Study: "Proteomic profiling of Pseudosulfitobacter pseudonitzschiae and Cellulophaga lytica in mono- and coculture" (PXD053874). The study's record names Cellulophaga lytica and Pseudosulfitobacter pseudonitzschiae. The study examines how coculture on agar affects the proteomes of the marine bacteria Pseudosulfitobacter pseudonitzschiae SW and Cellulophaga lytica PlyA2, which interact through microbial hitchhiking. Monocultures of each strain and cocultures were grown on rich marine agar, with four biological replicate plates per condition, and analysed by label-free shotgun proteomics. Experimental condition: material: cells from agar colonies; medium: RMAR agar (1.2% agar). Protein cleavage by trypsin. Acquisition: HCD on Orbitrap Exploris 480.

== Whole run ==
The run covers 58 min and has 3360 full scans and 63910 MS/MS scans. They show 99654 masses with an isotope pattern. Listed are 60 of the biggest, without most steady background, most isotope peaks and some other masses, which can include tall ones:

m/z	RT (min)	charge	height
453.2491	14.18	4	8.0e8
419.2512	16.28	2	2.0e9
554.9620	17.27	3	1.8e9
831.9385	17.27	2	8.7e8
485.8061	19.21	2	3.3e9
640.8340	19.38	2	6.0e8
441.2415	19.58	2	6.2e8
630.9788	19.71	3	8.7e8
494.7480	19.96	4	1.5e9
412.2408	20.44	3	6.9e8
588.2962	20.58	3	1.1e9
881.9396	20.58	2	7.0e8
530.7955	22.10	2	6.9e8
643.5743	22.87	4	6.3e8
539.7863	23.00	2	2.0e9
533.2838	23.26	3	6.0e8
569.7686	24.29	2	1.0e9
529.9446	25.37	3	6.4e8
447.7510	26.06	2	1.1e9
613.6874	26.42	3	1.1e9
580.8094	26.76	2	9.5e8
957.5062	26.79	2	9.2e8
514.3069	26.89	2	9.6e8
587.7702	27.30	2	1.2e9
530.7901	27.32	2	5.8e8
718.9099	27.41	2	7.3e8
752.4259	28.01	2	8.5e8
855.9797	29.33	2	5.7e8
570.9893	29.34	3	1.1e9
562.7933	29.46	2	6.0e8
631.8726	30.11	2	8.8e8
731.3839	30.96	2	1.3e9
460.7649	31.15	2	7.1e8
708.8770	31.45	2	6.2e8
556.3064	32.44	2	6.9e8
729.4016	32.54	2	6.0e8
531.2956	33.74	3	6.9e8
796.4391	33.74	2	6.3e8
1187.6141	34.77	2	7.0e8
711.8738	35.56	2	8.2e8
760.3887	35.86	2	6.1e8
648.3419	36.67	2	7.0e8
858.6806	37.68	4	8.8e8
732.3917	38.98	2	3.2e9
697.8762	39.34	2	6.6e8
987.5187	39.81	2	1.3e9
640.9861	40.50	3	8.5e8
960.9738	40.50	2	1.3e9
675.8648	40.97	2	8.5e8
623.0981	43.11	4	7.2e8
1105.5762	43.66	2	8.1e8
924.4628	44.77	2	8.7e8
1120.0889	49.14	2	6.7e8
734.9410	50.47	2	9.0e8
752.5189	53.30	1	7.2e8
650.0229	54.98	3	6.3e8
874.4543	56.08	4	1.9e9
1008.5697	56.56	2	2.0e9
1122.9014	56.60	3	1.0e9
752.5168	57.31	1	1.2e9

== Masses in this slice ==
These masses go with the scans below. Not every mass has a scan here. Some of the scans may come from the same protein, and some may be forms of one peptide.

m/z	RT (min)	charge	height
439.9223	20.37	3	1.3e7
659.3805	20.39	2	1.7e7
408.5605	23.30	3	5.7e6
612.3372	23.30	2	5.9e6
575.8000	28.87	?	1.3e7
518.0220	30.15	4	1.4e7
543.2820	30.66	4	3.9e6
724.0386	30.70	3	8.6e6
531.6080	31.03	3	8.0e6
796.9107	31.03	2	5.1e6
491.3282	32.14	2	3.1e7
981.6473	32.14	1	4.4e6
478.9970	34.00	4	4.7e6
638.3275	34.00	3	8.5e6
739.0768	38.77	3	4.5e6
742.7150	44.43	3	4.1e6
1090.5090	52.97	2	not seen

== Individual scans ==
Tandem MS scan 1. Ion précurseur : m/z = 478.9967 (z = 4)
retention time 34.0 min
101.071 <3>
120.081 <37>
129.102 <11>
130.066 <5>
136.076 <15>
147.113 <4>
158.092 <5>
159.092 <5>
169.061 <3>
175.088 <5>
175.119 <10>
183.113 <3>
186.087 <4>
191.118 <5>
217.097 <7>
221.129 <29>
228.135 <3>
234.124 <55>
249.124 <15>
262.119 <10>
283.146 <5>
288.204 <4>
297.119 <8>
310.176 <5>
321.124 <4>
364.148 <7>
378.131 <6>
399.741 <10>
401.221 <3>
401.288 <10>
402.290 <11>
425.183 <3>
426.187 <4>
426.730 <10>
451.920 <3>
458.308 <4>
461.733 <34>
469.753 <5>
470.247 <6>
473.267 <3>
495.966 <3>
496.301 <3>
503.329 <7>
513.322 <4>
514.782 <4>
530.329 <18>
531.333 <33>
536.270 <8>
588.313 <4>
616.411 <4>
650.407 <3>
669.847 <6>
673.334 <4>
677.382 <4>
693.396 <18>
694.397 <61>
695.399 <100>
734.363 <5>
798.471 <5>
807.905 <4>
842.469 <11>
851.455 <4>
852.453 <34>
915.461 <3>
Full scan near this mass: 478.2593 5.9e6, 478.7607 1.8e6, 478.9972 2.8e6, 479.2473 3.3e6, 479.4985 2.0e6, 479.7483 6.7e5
Labelled peaks: y1 +K 147.113, y2 +Y 310.176, y4 +PE 536.270, y5 +H 673.334, y6 2+ +K 401.221, y7 +N 915.461, y8 2+ +L 514.782, y9 2+ +F 588.313, y10 2+ +Y 669.847, y11 2+ +E 734.363, y12 2+ +F 807.905, b2 +LN 228.135, y1-H2O 129.102, immonium F 120.081, immonium Y 136.076
Likeliest peptide: LNAFEYFLNKHPEYK [90%]
Probable second peptide in the scan: NFYELLR, charge 2, m/z 477.76; its peaks: y1 175.119, b2 262.119, y2 288.204, y3 401.288, b3 425.183, y4 530.329, y5 693.396

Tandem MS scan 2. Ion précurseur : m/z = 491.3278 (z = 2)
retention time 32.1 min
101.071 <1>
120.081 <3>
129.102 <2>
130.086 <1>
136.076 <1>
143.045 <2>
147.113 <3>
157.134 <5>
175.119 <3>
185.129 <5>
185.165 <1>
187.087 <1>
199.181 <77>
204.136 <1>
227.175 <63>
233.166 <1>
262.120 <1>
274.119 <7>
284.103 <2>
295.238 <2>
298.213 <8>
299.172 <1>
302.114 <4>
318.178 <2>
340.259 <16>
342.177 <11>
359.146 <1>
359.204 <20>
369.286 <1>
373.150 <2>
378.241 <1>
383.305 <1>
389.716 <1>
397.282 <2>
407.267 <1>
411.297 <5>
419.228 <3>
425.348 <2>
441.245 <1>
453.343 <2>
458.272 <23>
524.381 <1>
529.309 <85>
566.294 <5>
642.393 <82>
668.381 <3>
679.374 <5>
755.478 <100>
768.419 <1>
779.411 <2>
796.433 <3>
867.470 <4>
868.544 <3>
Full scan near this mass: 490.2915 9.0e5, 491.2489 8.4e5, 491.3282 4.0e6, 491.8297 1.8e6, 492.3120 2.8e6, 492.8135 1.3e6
Labelled peaks: y1 +R 175.119, y3 +PS 359.204, y4 +V 458.272, y5 +A 529.309, y6 +L 642.393, y7 +I 755.478, y7 2+ 378.241, b2 +LI 227.175, b3 +I 340.259, b4 +L 453.343, b5 +A 524.381, y3-NH3 342.177, y4-NH3 441.245, a2 199.181, a4 425.348, internal LA-CO 157.134, internal LA 185.129, internal ILA 298.213, internal ILAV 397.282, internal IILA 411.297
Likeliest peptide: LIILAVPSR [99%]

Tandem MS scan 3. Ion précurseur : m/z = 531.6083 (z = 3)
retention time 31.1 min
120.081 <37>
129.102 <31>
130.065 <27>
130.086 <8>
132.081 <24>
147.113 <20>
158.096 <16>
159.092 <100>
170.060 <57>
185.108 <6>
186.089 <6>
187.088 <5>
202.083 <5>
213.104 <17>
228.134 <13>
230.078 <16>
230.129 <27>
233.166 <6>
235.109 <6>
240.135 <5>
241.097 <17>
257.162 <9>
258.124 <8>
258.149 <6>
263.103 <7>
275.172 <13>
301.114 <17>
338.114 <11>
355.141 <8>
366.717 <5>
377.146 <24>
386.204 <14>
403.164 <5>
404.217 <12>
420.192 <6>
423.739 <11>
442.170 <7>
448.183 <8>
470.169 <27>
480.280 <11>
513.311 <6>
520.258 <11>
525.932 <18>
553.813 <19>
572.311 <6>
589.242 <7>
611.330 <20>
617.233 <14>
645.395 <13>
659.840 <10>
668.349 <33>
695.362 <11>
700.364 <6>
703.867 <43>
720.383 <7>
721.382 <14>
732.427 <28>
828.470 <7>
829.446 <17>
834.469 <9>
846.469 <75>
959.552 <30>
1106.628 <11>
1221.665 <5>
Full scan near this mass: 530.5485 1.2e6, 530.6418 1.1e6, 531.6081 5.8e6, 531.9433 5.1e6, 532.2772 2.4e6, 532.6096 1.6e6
Labelled peaks: y1 +K 147.113, y2 +Q 275.172, y3 +E 404.217, y5 +LK 645.395, y6 +S 732.427, y6 2+ 366.717, y7 +N 846.469, y7 2+ 423.739, y8 +I 959.552, y8 2+ 480.280, y9 +F 1106.628, y9 2+ 553.813, y10 2+ +D 611.330, y11 2+ +N 668.349, y12 2+ +A 703.867, b2 +WA 258.124, y1-H2O 129.102, y1-NH3 130.086, y2-H2O 257.162, y3-H2O 386.204, y7-NH3 829.446, y11-NH3 2+ 659.840, y12-NH3 2+ 695.362, b3-NH3 355.141, b4-NH3 470.169, b5-NH3 617.233, a2 230.129, p-NH3 3+ 525.932, internal AN 186.089, internal NS 202.083, internal IN 228.134, internal ND 230.078, internal DF-CO 235.109, internal DF 263.103, internal AND 301.114, internal NDF 377.146, internal ANDF 448.183, immonium F 120.081, immonium W 159.092
Likeliest peptide: WANDFINSLKEQK [99%]

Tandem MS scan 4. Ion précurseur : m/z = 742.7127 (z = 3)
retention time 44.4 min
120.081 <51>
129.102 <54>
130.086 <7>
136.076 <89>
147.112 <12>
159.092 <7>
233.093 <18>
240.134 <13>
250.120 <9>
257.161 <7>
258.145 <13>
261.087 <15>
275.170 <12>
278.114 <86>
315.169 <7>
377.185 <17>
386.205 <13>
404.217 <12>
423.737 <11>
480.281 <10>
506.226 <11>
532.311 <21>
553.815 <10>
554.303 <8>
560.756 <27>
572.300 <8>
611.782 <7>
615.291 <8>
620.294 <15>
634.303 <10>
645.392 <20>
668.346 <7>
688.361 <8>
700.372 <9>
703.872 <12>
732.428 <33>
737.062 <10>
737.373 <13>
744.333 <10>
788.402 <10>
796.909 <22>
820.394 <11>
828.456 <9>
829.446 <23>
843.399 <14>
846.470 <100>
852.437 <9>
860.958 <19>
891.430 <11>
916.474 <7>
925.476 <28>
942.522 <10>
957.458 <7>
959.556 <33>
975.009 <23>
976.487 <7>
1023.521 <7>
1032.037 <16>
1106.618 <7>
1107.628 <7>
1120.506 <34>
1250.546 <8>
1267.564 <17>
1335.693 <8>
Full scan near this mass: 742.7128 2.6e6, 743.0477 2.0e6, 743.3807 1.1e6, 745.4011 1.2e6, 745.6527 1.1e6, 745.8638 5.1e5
Against scan 3, this peptide measures about 633.31 Da heavier. Shared peaks include that scan's y7, y7 2+, y8, y8 2+, y9, y9 2+, y11 2+ and y12 2+. Shifted by that mass: that scan's b2 to 891.430 (b7 here).
Labelled peaks: y1 +K 147.112, y2 +Q 275.170, y3 +E 404.217, y4 +K 532.311, y5 +L 645.392, y6 +S 732.428, y7 +N 846.470, y7 2+ 423.737, y8 +I 959.556, y8 2+ 480.281, y9 +F 1106.618, y9 2+ 553.815, y11 +ND 1335.693, y11 2+ 668.346, y12 2+ +A 703.872, y13 2+ +W 796.909, y14 2+ +K 860.958, y15 2+ +E 925.476, y16 2+ +V 975.009, y17 2+ +N 1032.037, y17 3+ 688.361, b2 +YN 278.114, b3 +V 377.185, b4 +E 506.226, b6 +KW 820.394, b7 +A 891.430, b9 +ND 1120.506, b9 2+ 560.756, b10 +F 1267.564, b10 2+ 634.303, b16 2+ 976.487, y1-H2O 129.102, y1-NH3 130.086, y2-H2O 257.161, y2-NH3 258.145, y3-H2O 386.205, y7-H2O 828.456, y7-NH3 829.446, y8-NH3 942.522, y13-NH3 2+ 788.402, y14-NH3 2+ 852.437, y15-H2O 2+ 916.474, y17-NH3 2+ 1023.521, b2-NH3 261.087, b10-NH3 1250.546, a2 250.120, internal INS 315.169, immonium F 120.081, immonium Y 136.076, immonium W 159.092, y9 isotope 1107.628
Likeliest peptide: YNVEKWANDFINSLKEQK [99%]

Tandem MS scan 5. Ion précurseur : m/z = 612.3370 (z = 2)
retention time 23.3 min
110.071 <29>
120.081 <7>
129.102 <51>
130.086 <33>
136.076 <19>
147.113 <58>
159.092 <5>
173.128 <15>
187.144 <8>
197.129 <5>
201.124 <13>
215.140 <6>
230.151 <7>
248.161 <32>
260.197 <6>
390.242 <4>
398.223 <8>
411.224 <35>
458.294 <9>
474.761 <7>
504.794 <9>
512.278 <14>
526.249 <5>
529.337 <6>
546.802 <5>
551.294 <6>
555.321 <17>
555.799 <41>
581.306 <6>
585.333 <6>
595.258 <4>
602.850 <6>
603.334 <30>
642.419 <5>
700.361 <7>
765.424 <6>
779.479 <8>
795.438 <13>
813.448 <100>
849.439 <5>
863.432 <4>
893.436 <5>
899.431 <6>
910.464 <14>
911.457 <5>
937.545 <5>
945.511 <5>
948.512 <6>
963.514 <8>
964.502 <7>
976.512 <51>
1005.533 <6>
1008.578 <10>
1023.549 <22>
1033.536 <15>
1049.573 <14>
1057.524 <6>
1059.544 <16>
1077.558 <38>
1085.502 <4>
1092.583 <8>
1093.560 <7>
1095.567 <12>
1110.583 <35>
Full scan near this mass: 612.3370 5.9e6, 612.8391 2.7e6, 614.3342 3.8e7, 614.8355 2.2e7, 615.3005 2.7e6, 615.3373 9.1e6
Labelled peaks: y1 +K 147.113, y2 +T 248.161, y3 +Y 411.224, y4 +D 526.249, y6 +RL 795.438, y6 2+ 398.223, y7 +D 910.464, y8 +I 1023.549, y8 2+ 512.278, y9 +S 1110.583, y9 2+ 555.799, b2 +LS 201.124, b5 +IDR 585.333, b7 +LD 813.448, b8 +Y 976.512, b9 +T 1077.558, y1-H2O 129.102, y1-NH3 130.086, y2-H2O 230.151, y7-NH3 893.436, y8-H2O 1005.533, y9-NH3 1093.560, b9-H2O 1059.544, a2 173.128, a8 948.512, p-H2O 2+ 603.334, immonium Y 136.076
Likeliest peptide: LSIDRLDYTK [99%]

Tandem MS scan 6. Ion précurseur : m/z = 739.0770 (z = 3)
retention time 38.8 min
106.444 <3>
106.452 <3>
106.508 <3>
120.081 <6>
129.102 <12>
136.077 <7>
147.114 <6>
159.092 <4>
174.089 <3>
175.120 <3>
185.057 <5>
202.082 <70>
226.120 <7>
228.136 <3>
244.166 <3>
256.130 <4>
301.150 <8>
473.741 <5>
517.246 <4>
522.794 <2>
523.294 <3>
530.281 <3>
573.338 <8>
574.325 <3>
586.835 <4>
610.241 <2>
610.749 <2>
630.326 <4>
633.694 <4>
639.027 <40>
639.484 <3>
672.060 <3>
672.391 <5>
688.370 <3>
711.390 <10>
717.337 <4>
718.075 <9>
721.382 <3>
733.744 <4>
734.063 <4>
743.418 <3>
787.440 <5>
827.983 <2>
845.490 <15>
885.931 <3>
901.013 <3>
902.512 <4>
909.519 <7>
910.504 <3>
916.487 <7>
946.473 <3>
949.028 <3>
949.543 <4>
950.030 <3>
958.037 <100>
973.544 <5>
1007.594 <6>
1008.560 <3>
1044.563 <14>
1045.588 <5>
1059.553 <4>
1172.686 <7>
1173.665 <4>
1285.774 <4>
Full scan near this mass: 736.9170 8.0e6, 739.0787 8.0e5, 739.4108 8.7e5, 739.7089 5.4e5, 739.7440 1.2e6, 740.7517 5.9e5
Labelled peaks: y1 +R 175.120, y5 573.338, y6 +D 688.370, y7 +V 787.440, y8 +E 916.487, y9 +K 1044.563, y9 2+ 522.794, y10 +K 1172.686, y10 2+ 586.835, y11 +L 1285.774, y14 2+ +YQL 845.490, y15 2+ +Q 909.519, y16 2+ +P 958.037, y16 3+ 639.027, y17 2+ +V 1007.594, b2 +SN 202.082, b3 +V 301.150, y15-NH3 2+ 901.013, y16-H2O 2+ 949.028, y16-NH3 2+ 949.543, b2-NH3 185.057, a2 174.089, internal PQ 226.120, internal PQYQ 517.246, internal PQYQL 630.326, internal PQYQLL 743.418, immonium Y 136.077
Likeliest peptide: SNVPQYQLLKKEVDELVGR [99%]

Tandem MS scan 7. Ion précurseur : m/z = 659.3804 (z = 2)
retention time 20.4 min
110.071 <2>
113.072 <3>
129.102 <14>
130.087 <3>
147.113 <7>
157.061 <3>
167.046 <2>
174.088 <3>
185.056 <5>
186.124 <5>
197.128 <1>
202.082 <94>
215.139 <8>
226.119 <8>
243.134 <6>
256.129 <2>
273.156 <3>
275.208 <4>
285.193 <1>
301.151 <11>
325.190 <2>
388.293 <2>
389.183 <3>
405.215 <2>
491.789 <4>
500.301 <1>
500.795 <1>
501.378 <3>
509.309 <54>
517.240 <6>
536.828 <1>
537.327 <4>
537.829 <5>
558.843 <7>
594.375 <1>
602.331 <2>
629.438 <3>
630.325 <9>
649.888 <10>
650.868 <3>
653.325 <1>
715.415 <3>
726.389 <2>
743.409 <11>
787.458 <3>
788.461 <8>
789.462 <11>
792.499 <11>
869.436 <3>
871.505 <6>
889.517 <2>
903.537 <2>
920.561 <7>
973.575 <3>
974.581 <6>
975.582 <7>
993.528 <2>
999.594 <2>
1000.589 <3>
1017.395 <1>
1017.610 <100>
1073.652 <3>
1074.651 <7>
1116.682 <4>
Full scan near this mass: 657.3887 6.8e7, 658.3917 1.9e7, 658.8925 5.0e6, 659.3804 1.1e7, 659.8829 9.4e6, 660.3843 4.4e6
Relative to scan 6, the neutral mass is about 897.46 Da lighter. Shared peaks include scan 6's b2 and b3. Shifted by that mass, divided by the ion's charge: that scan's y16 2+ to 509.309 (y8 2+ here).
Labelled peaks: y1 +K 147.113, y2 +K 275.208, y3 +L 388.293, y4 +L 501.378, y5 +Q 629.438, y6 +Y 792.499, y7 +Q 920.561, y8 +P 1017.610, y8 2+ 509.309, y9 +V 1116.682, y9 2+ 558.843, b2 +SN 202.082, b3 +V 301.151, y1-H2O 129.102, y1-NH3 130.087, y7-NH3 903.537, y8-NH3 1000.589, y8-NH3 2+ 500.795, b2-NH3 185.056, a2 174.088, a3 273.156, p-NH3 2+ 650.868, internal VP 197.128, internal PQ 226.119, internal VPQ 325.190, internal PQY 389.183, internal YQL 405.215, internal PQYQ 517.240, internal PQYQL 630.325, internal PQYQLL 743.409
Likeliest peptide: SNVPQYQLLKK [99%]

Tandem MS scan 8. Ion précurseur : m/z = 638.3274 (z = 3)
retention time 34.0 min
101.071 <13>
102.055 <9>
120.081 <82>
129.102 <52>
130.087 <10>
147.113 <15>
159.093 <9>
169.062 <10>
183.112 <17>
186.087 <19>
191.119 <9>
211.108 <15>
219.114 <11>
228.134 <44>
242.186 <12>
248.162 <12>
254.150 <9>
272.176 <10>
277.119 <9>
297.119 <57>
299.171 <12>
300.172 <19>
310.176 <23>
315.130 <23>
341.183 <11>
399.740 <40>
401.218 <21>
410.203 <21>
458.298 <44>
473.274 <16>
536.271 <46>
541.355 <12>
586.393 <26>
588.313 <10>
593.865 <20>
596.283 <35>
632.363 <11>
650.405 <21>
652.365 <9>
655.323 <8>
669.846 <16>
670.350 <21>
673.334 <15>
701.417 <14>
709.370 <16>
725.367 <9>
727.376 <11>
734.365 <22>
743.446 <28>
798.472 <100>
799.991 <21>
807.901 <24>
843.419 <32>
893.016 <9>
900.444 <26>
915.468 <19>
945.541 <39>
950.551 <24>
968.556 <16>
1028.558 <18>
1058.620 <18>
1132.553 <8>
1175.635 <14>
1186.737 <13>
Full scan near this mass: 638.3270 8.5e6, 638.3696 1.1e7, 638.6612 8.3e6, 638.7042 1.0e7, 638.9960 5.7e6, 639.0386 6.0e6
The same neutral mass as scan 1, at another charge and at about the same time. The peaks in common include scan 1's y4, y5, y6 2+, y7, y9 2+, y10 2+, y11 2+ and y12 2+.
Labelled peaks: y1 +K 147.113, y2 +Y 310.176, y4 +PE 536.271, y5 +H 673.334, y6 2+ +K 401.218, y7 +N 915.468, y8 +L 1028.558, y9 +F 1175.635, y9 2+ 588.313, y10 2+ +Y 669.846, y11 2+ +E 734.365, y12 2+ +F 807.901, y13 2+ +A 843.419, y14 2+ +N 900.444, b2 +LN 228.134, b3 +A 299.171, y1-H2O 129.102, y1-NH3 130.087, y5-H2O 655.323, y11-H2O 2+ 725.367, b2-NH3 211.108, immonium E 102.055, immonium F 120.081, y10 2+ isotope 670.350
Likeliest peptide: LNAFEYFLNKHPEYK [99%]

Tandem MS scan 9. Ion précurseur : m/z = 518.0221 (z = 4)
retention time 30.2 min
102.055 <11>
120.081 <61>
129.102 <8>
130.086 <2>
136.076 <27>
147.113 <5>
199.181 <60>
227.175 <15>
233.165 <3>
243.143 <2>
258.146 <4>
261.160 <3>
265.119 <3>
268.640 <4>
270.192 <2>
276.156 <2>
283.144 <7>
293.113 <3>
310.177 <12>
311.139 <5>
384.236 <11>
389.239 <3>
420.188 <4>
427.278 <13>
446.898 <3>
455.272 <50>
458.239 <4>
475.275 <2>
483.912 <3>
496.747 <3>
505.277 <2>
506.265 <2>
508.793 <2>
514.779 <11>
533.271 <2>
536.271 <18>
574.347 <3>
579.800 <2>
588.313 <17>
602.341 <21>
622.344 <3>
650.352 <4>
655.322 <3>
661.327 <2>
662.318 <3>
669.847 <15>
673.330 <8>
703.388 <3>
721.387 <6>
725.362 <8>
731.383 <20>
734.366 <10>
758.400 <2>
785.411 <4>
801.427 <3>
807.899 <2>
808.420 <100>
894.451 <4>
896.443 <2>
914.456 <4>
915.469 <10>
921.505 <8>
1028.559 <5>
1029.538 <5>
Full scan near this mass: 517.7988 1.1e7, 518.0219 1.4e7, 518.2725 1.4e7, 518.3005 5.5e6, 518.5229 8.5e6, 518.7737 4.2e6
Against scan 8, this peptide measures about 156.10 Da heavier. Shared peaks include that scan's y4, y5, y7, y8, y9 2+, y10 2+, y11 2+ and y12 2+. Moved by the same mass: scan 8's b2 to 384.236 (b3 here), b3 to 455.272 (b4 here).
Labelled peaks: y1 +K 147.113, y2 +Y 310.177, y4 +PE 536.271, y4 2+ 268.640, y5 +H 673.330, y6 +K 801.427, y7 +N 915.469, y7 2+ 458.239, y8 +L 1028.559, y8 2+ 514.779, y9 2+ +F 588.313, y10 2+ +Y 669.847, y10 3+ 446.898, y11 2+ +E 734.366, y12 2+ +F 807.899, b2 +RL 270.192, b3 +N 384.236, b4 +A 455.272, b5 +F 602.341, b6 +E 731.383, b7 +Y 894.451, y1-H2O 129.102, y1-NH3 130.086, y5-H2O 655.322, y8-NH3 2+ 506.265, y9-NH3 2+ 579.800, y10-NH3 2+ 661.327, y11-H2O 2+ 725.362, b12-H2O 2+ 758.400, a4 427.278, a5 574.347, a6 703.388, internal FL-CO 233.165, internal NK 243.143, internal FL 261.160, internal EY-CO 265.119, internal YF-CO 283.144, internal EY 293.113, internal YF 311.139, immonium E 102.055, immonium F 120.081, immonium Y 136.076
Likeliest peptide: RLNAFEYFLNKHPEYK [99%]
Probable second peptide in the scan: LISANFLEK, charge 2, m/z 517.80; its peaks: b2 227.175, y2 276.156, y3 389.239, y5 650.352, y6 721.387, y7 808.420, y8 921.505

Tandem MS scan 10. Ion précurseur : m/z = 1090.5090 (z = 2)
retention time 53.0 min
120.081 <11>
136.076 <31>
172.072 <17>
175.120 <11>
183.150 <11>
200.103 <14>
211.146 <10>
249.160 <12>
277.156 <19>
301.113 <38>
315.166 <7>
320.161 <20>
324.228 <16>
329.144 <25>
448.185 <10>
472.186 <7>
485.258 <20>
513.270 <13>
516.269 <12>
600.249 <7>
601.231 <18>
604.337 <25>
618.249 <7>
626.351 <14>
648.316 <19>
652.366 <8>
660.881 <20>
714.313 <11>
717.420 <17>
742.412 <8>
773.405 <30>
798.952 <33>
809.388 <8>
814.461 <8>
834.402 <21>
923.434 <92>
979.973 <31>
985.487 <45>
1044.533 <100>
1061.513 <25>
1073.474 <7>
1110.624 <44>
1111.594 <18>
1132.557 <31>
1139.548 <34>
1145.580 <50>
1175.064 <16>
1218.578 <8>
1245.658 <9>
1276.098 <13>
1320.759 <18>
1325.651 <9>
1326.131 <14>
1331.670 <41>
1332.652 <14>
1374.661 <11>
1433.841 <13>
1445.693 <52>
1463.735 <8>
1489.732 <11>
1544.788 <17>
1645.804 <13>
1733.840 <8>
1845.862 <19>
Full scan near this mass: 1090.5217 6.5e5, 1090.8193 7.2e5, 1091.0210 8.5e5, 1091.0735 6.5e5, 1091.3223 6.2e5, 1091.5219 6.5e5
Labelled peaks: y1 +R 175.120, y3 +FY 485.258, y4 +Y 648.316, y5 +W 834.402, y7 +PI 1044.533, y8 +T 1145.580, y9 +W 1331.670, y10 +N 1445.693, y11 +V 1544.788, y12 +T 1645.804, b2 +NG 172.072, b3 +E 301.113, b4 +F 448.185, b6-H2O 618.249, internal TVN 315.166, immonium F 120.081, immonium Y 136.076
Likeliest peptide: NGEFSTVNWTPIWYFYR [90%]

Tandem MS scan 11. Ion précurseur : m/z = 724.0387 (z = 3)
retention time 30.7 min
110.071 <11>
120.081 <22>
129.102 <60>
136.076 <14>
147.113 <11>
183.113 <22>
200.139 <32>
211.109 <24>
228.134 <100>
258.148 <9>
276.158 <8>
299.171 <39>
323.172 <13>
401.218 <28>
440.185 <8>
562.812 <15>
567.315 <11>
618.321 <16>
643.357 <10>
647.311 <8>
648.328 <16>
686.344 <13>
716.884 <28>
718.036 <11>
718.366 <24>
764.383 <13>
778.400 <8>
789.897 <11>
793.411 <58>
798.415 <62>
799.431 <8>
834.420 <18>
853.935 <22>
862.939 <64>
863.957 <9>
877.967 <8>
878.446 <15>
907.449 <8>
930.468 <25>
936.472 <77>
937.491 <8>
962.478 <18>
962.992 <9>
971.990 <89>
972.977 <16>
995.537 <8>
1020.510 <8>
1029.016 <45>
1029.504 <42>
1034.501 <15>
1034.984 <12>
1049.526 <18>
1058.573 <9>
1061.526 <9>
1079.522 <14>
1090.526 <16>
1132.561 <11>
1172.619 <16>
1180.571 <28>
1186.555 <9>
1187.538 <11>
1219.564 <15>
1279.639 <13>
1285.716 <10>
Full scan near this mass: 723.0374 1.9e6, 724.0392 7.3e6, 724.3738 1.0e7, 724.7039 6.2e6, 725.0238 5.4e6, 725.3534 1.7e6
Relative to scan 8, the neutral mass is about 257.13 Da heavier. Recurring here: that scan's b2, b3 and y1. Shifted by that mass, divided by the ion's charge: that scan's y2 to 567.315 (y4 here), y4 to 793.411 (y6 here), y5 to 930.468 (y7 here), y7 to 1172.619 (y9 here), y9 2+ to 716.884 (y11 2+ here).
Labelled peaks: y1 +K 147.113, y2 +E 276.158, y4 +YK 567.315, y6 +PE 793.411, y7 +H 930.468, y8 +K 1058.573, y9 +N 1172.619, y10 2+ +L 643.357, y11 2+ +F 716.884, y12 2+ +Y 798.415, y13 2+ +E 862.939, y14 2+ +F 936.472, y15 2+ +A 971.990, y15 3+ 648.328, y16 2+ +N 1029.016, y16 3+ 686.344, b2 +LN 228.134, b3 +A 299.171, y1-H2O 129.102, y2-H2O 258.148, y12-NH3 2+ 789.897, y13-H2O 2+ 853.935, y15-H2O 2+ 962.992, y16-NH3 2+ 1020.510, b2-NH3 211.109, a2 200.139, p-H2O 3+ 718.036, p-NH3 3+ 718.366, internal FEY 440.185, immonium H 110.071, immonium F 120.081, immonium Y 136.076
Likeliest peptide: LNAFEYFLNKHPEYKEK [99%]

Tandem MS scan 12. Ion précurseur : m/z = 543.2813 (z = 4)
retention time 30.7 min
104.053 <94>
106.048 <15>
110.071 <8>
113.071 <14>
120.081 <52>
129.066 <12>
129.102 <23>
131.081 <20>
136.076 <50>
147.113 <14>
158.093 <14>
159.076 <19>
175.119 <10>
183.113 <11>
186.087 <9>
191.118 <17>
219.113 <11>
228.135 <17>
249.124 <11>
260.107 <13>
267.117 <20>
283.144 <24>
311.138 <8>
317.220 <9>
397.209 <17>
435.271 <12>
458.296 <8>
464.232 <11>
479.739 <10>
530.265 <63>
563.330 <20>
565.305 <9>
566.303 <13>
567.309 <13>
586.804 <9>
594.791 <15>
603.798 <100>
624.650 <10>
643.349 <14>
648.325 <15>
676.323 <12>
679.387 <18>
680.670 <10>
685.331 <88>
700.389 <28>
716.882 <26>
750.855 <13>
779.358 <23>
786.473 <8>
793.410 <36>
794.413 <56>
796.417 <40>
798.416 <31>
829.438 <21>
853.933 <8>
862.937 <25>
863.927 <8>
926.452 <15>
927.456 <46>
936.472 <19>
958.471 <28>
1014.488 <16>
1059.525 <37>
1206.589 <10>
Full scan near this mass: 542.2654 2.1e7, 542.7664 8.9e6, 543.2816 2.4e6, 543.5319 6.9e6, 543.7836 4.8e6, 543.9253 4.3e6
The same neutral mass as scan 11, at another charge and at about the same time. Recurring here: scan 11's y4, y6, y10 2+, y11 2+, y12 2+, y13 2+, y14 2+ and y15 3+.
Labelled peaks: y1 +K 147.113, y4 +YKE 567.309, y6 +PE 793.410, y6 2+ 397.209, y9 2+ +NKH 586.804, y10 2+ +L 643.349, y11 2+ +F 716.882, y12 2+ +Y 798.416, y13 2+ +E 862.937, y14 2+ +F 936.472, y14 3+ 624.650, y15 3+ +A 648.325, b2 +LN 228.135, y1-H2O 129.102, y13-H2O 2+ 853.933, immonium H 110.071, immonium F 120.081, immonium Y 136.076
Likeliest peptide: LNAFEYFLNKHPEYKEK [99%]
Probable second peptide in the scan: AGMYFTEEHQLFR, charge 3, m/z 543.59; its peaks: b2 129.066, y1 175.119, b3 260.107, y3 435.271, y4 563.330, y5 700.389, y6 829.438, y7 958.471, y8 1059.525, y9 1206.589

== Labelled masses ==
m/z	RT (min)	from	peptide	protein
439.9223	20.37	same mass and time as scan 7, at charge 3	SNVPQYQLLKK	Alpha,alpha-trehalose-phosphate synthase (F0RIL3)
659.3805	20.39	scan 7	SNVPQYQLLKK	Alpha,alpha-trehalose-phosphate synthase (F0RIL3)
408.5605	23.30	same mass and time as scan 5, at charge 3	LSIDRLDYTK	Alpha,alpha-trehalose-phosphate synthase (F0RIL3)
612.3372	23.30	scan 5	LSIDRLDYTK	Alpha,alpha-trehalose-phosphate synthase (F0RIL3)
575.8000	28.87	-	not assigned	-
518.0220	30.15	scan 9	RLNAFEYFLNKHPEYK	Alpha,alpha-trehalose-phosphate synthase (F0RIL3)
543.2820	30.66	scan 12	LNAFEYFLNKHPEYKEK	Alpha,alpha-trehalose-phosphate synthase (F0RIL3)
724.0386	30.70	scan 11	LNAFEYFLNKHPEYKEK	Alpha,alpha-trehalose-phosphate synthase (F0RIL3)
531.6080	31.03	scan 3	WANDFINSLKEQK	Alpha,alpha-trehalose-phosphate synthase (F0RIL3)
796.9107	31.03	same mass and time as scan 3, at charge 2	WANDFINSLKEQK	Alpha,alpha-trehalose-phosphate synthase (F0RIL3)
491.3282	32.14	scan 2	LIILAVPSR	Alpha,alpha-trehalose-phosphate synthase (F0RIL3)
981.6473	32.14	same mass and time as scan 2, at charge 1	LIILAVPSR	Alpha,alpha-trehalose-phosphate synthase (F0RIL3)
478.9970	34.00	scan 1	LNAFEYFLNKHPEYK	Alpha,alpha-trehalose-phosphate synthase (F0RIL3)
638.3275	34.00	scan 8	LNAFEYFLNKHPEYK	Alpha,alpha-trehalose-phosphate synthase (F0RIL3)
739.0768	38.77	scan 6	SNVPQYQLLKKEVDELVGR	Alpha,alpha-trehalose-phosphate synthase (F0RIL3)
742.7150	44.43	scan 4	YNVEKWANDFINSLKEQK	Alpha,alpha-trehalose-phosphate synthase (F0RIL3)
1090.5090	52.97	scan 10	NGEFSTVNWTPIWYFYR	Alpha,alpha-trehalose-phosphate synthase (F0RIL3)

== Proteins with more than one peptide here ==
- Scans 1, 2, 3, 4, 5, 6, 7, 8, 9, 10, 11 and 12: 10 peptides of Alpha,alpha-trehalose-phosphate synthase (Celly_2540, F0RIL3). These scans cover residues 279-288, 293-310, 313-340, 342-358 and 457-474 of its 735 residues.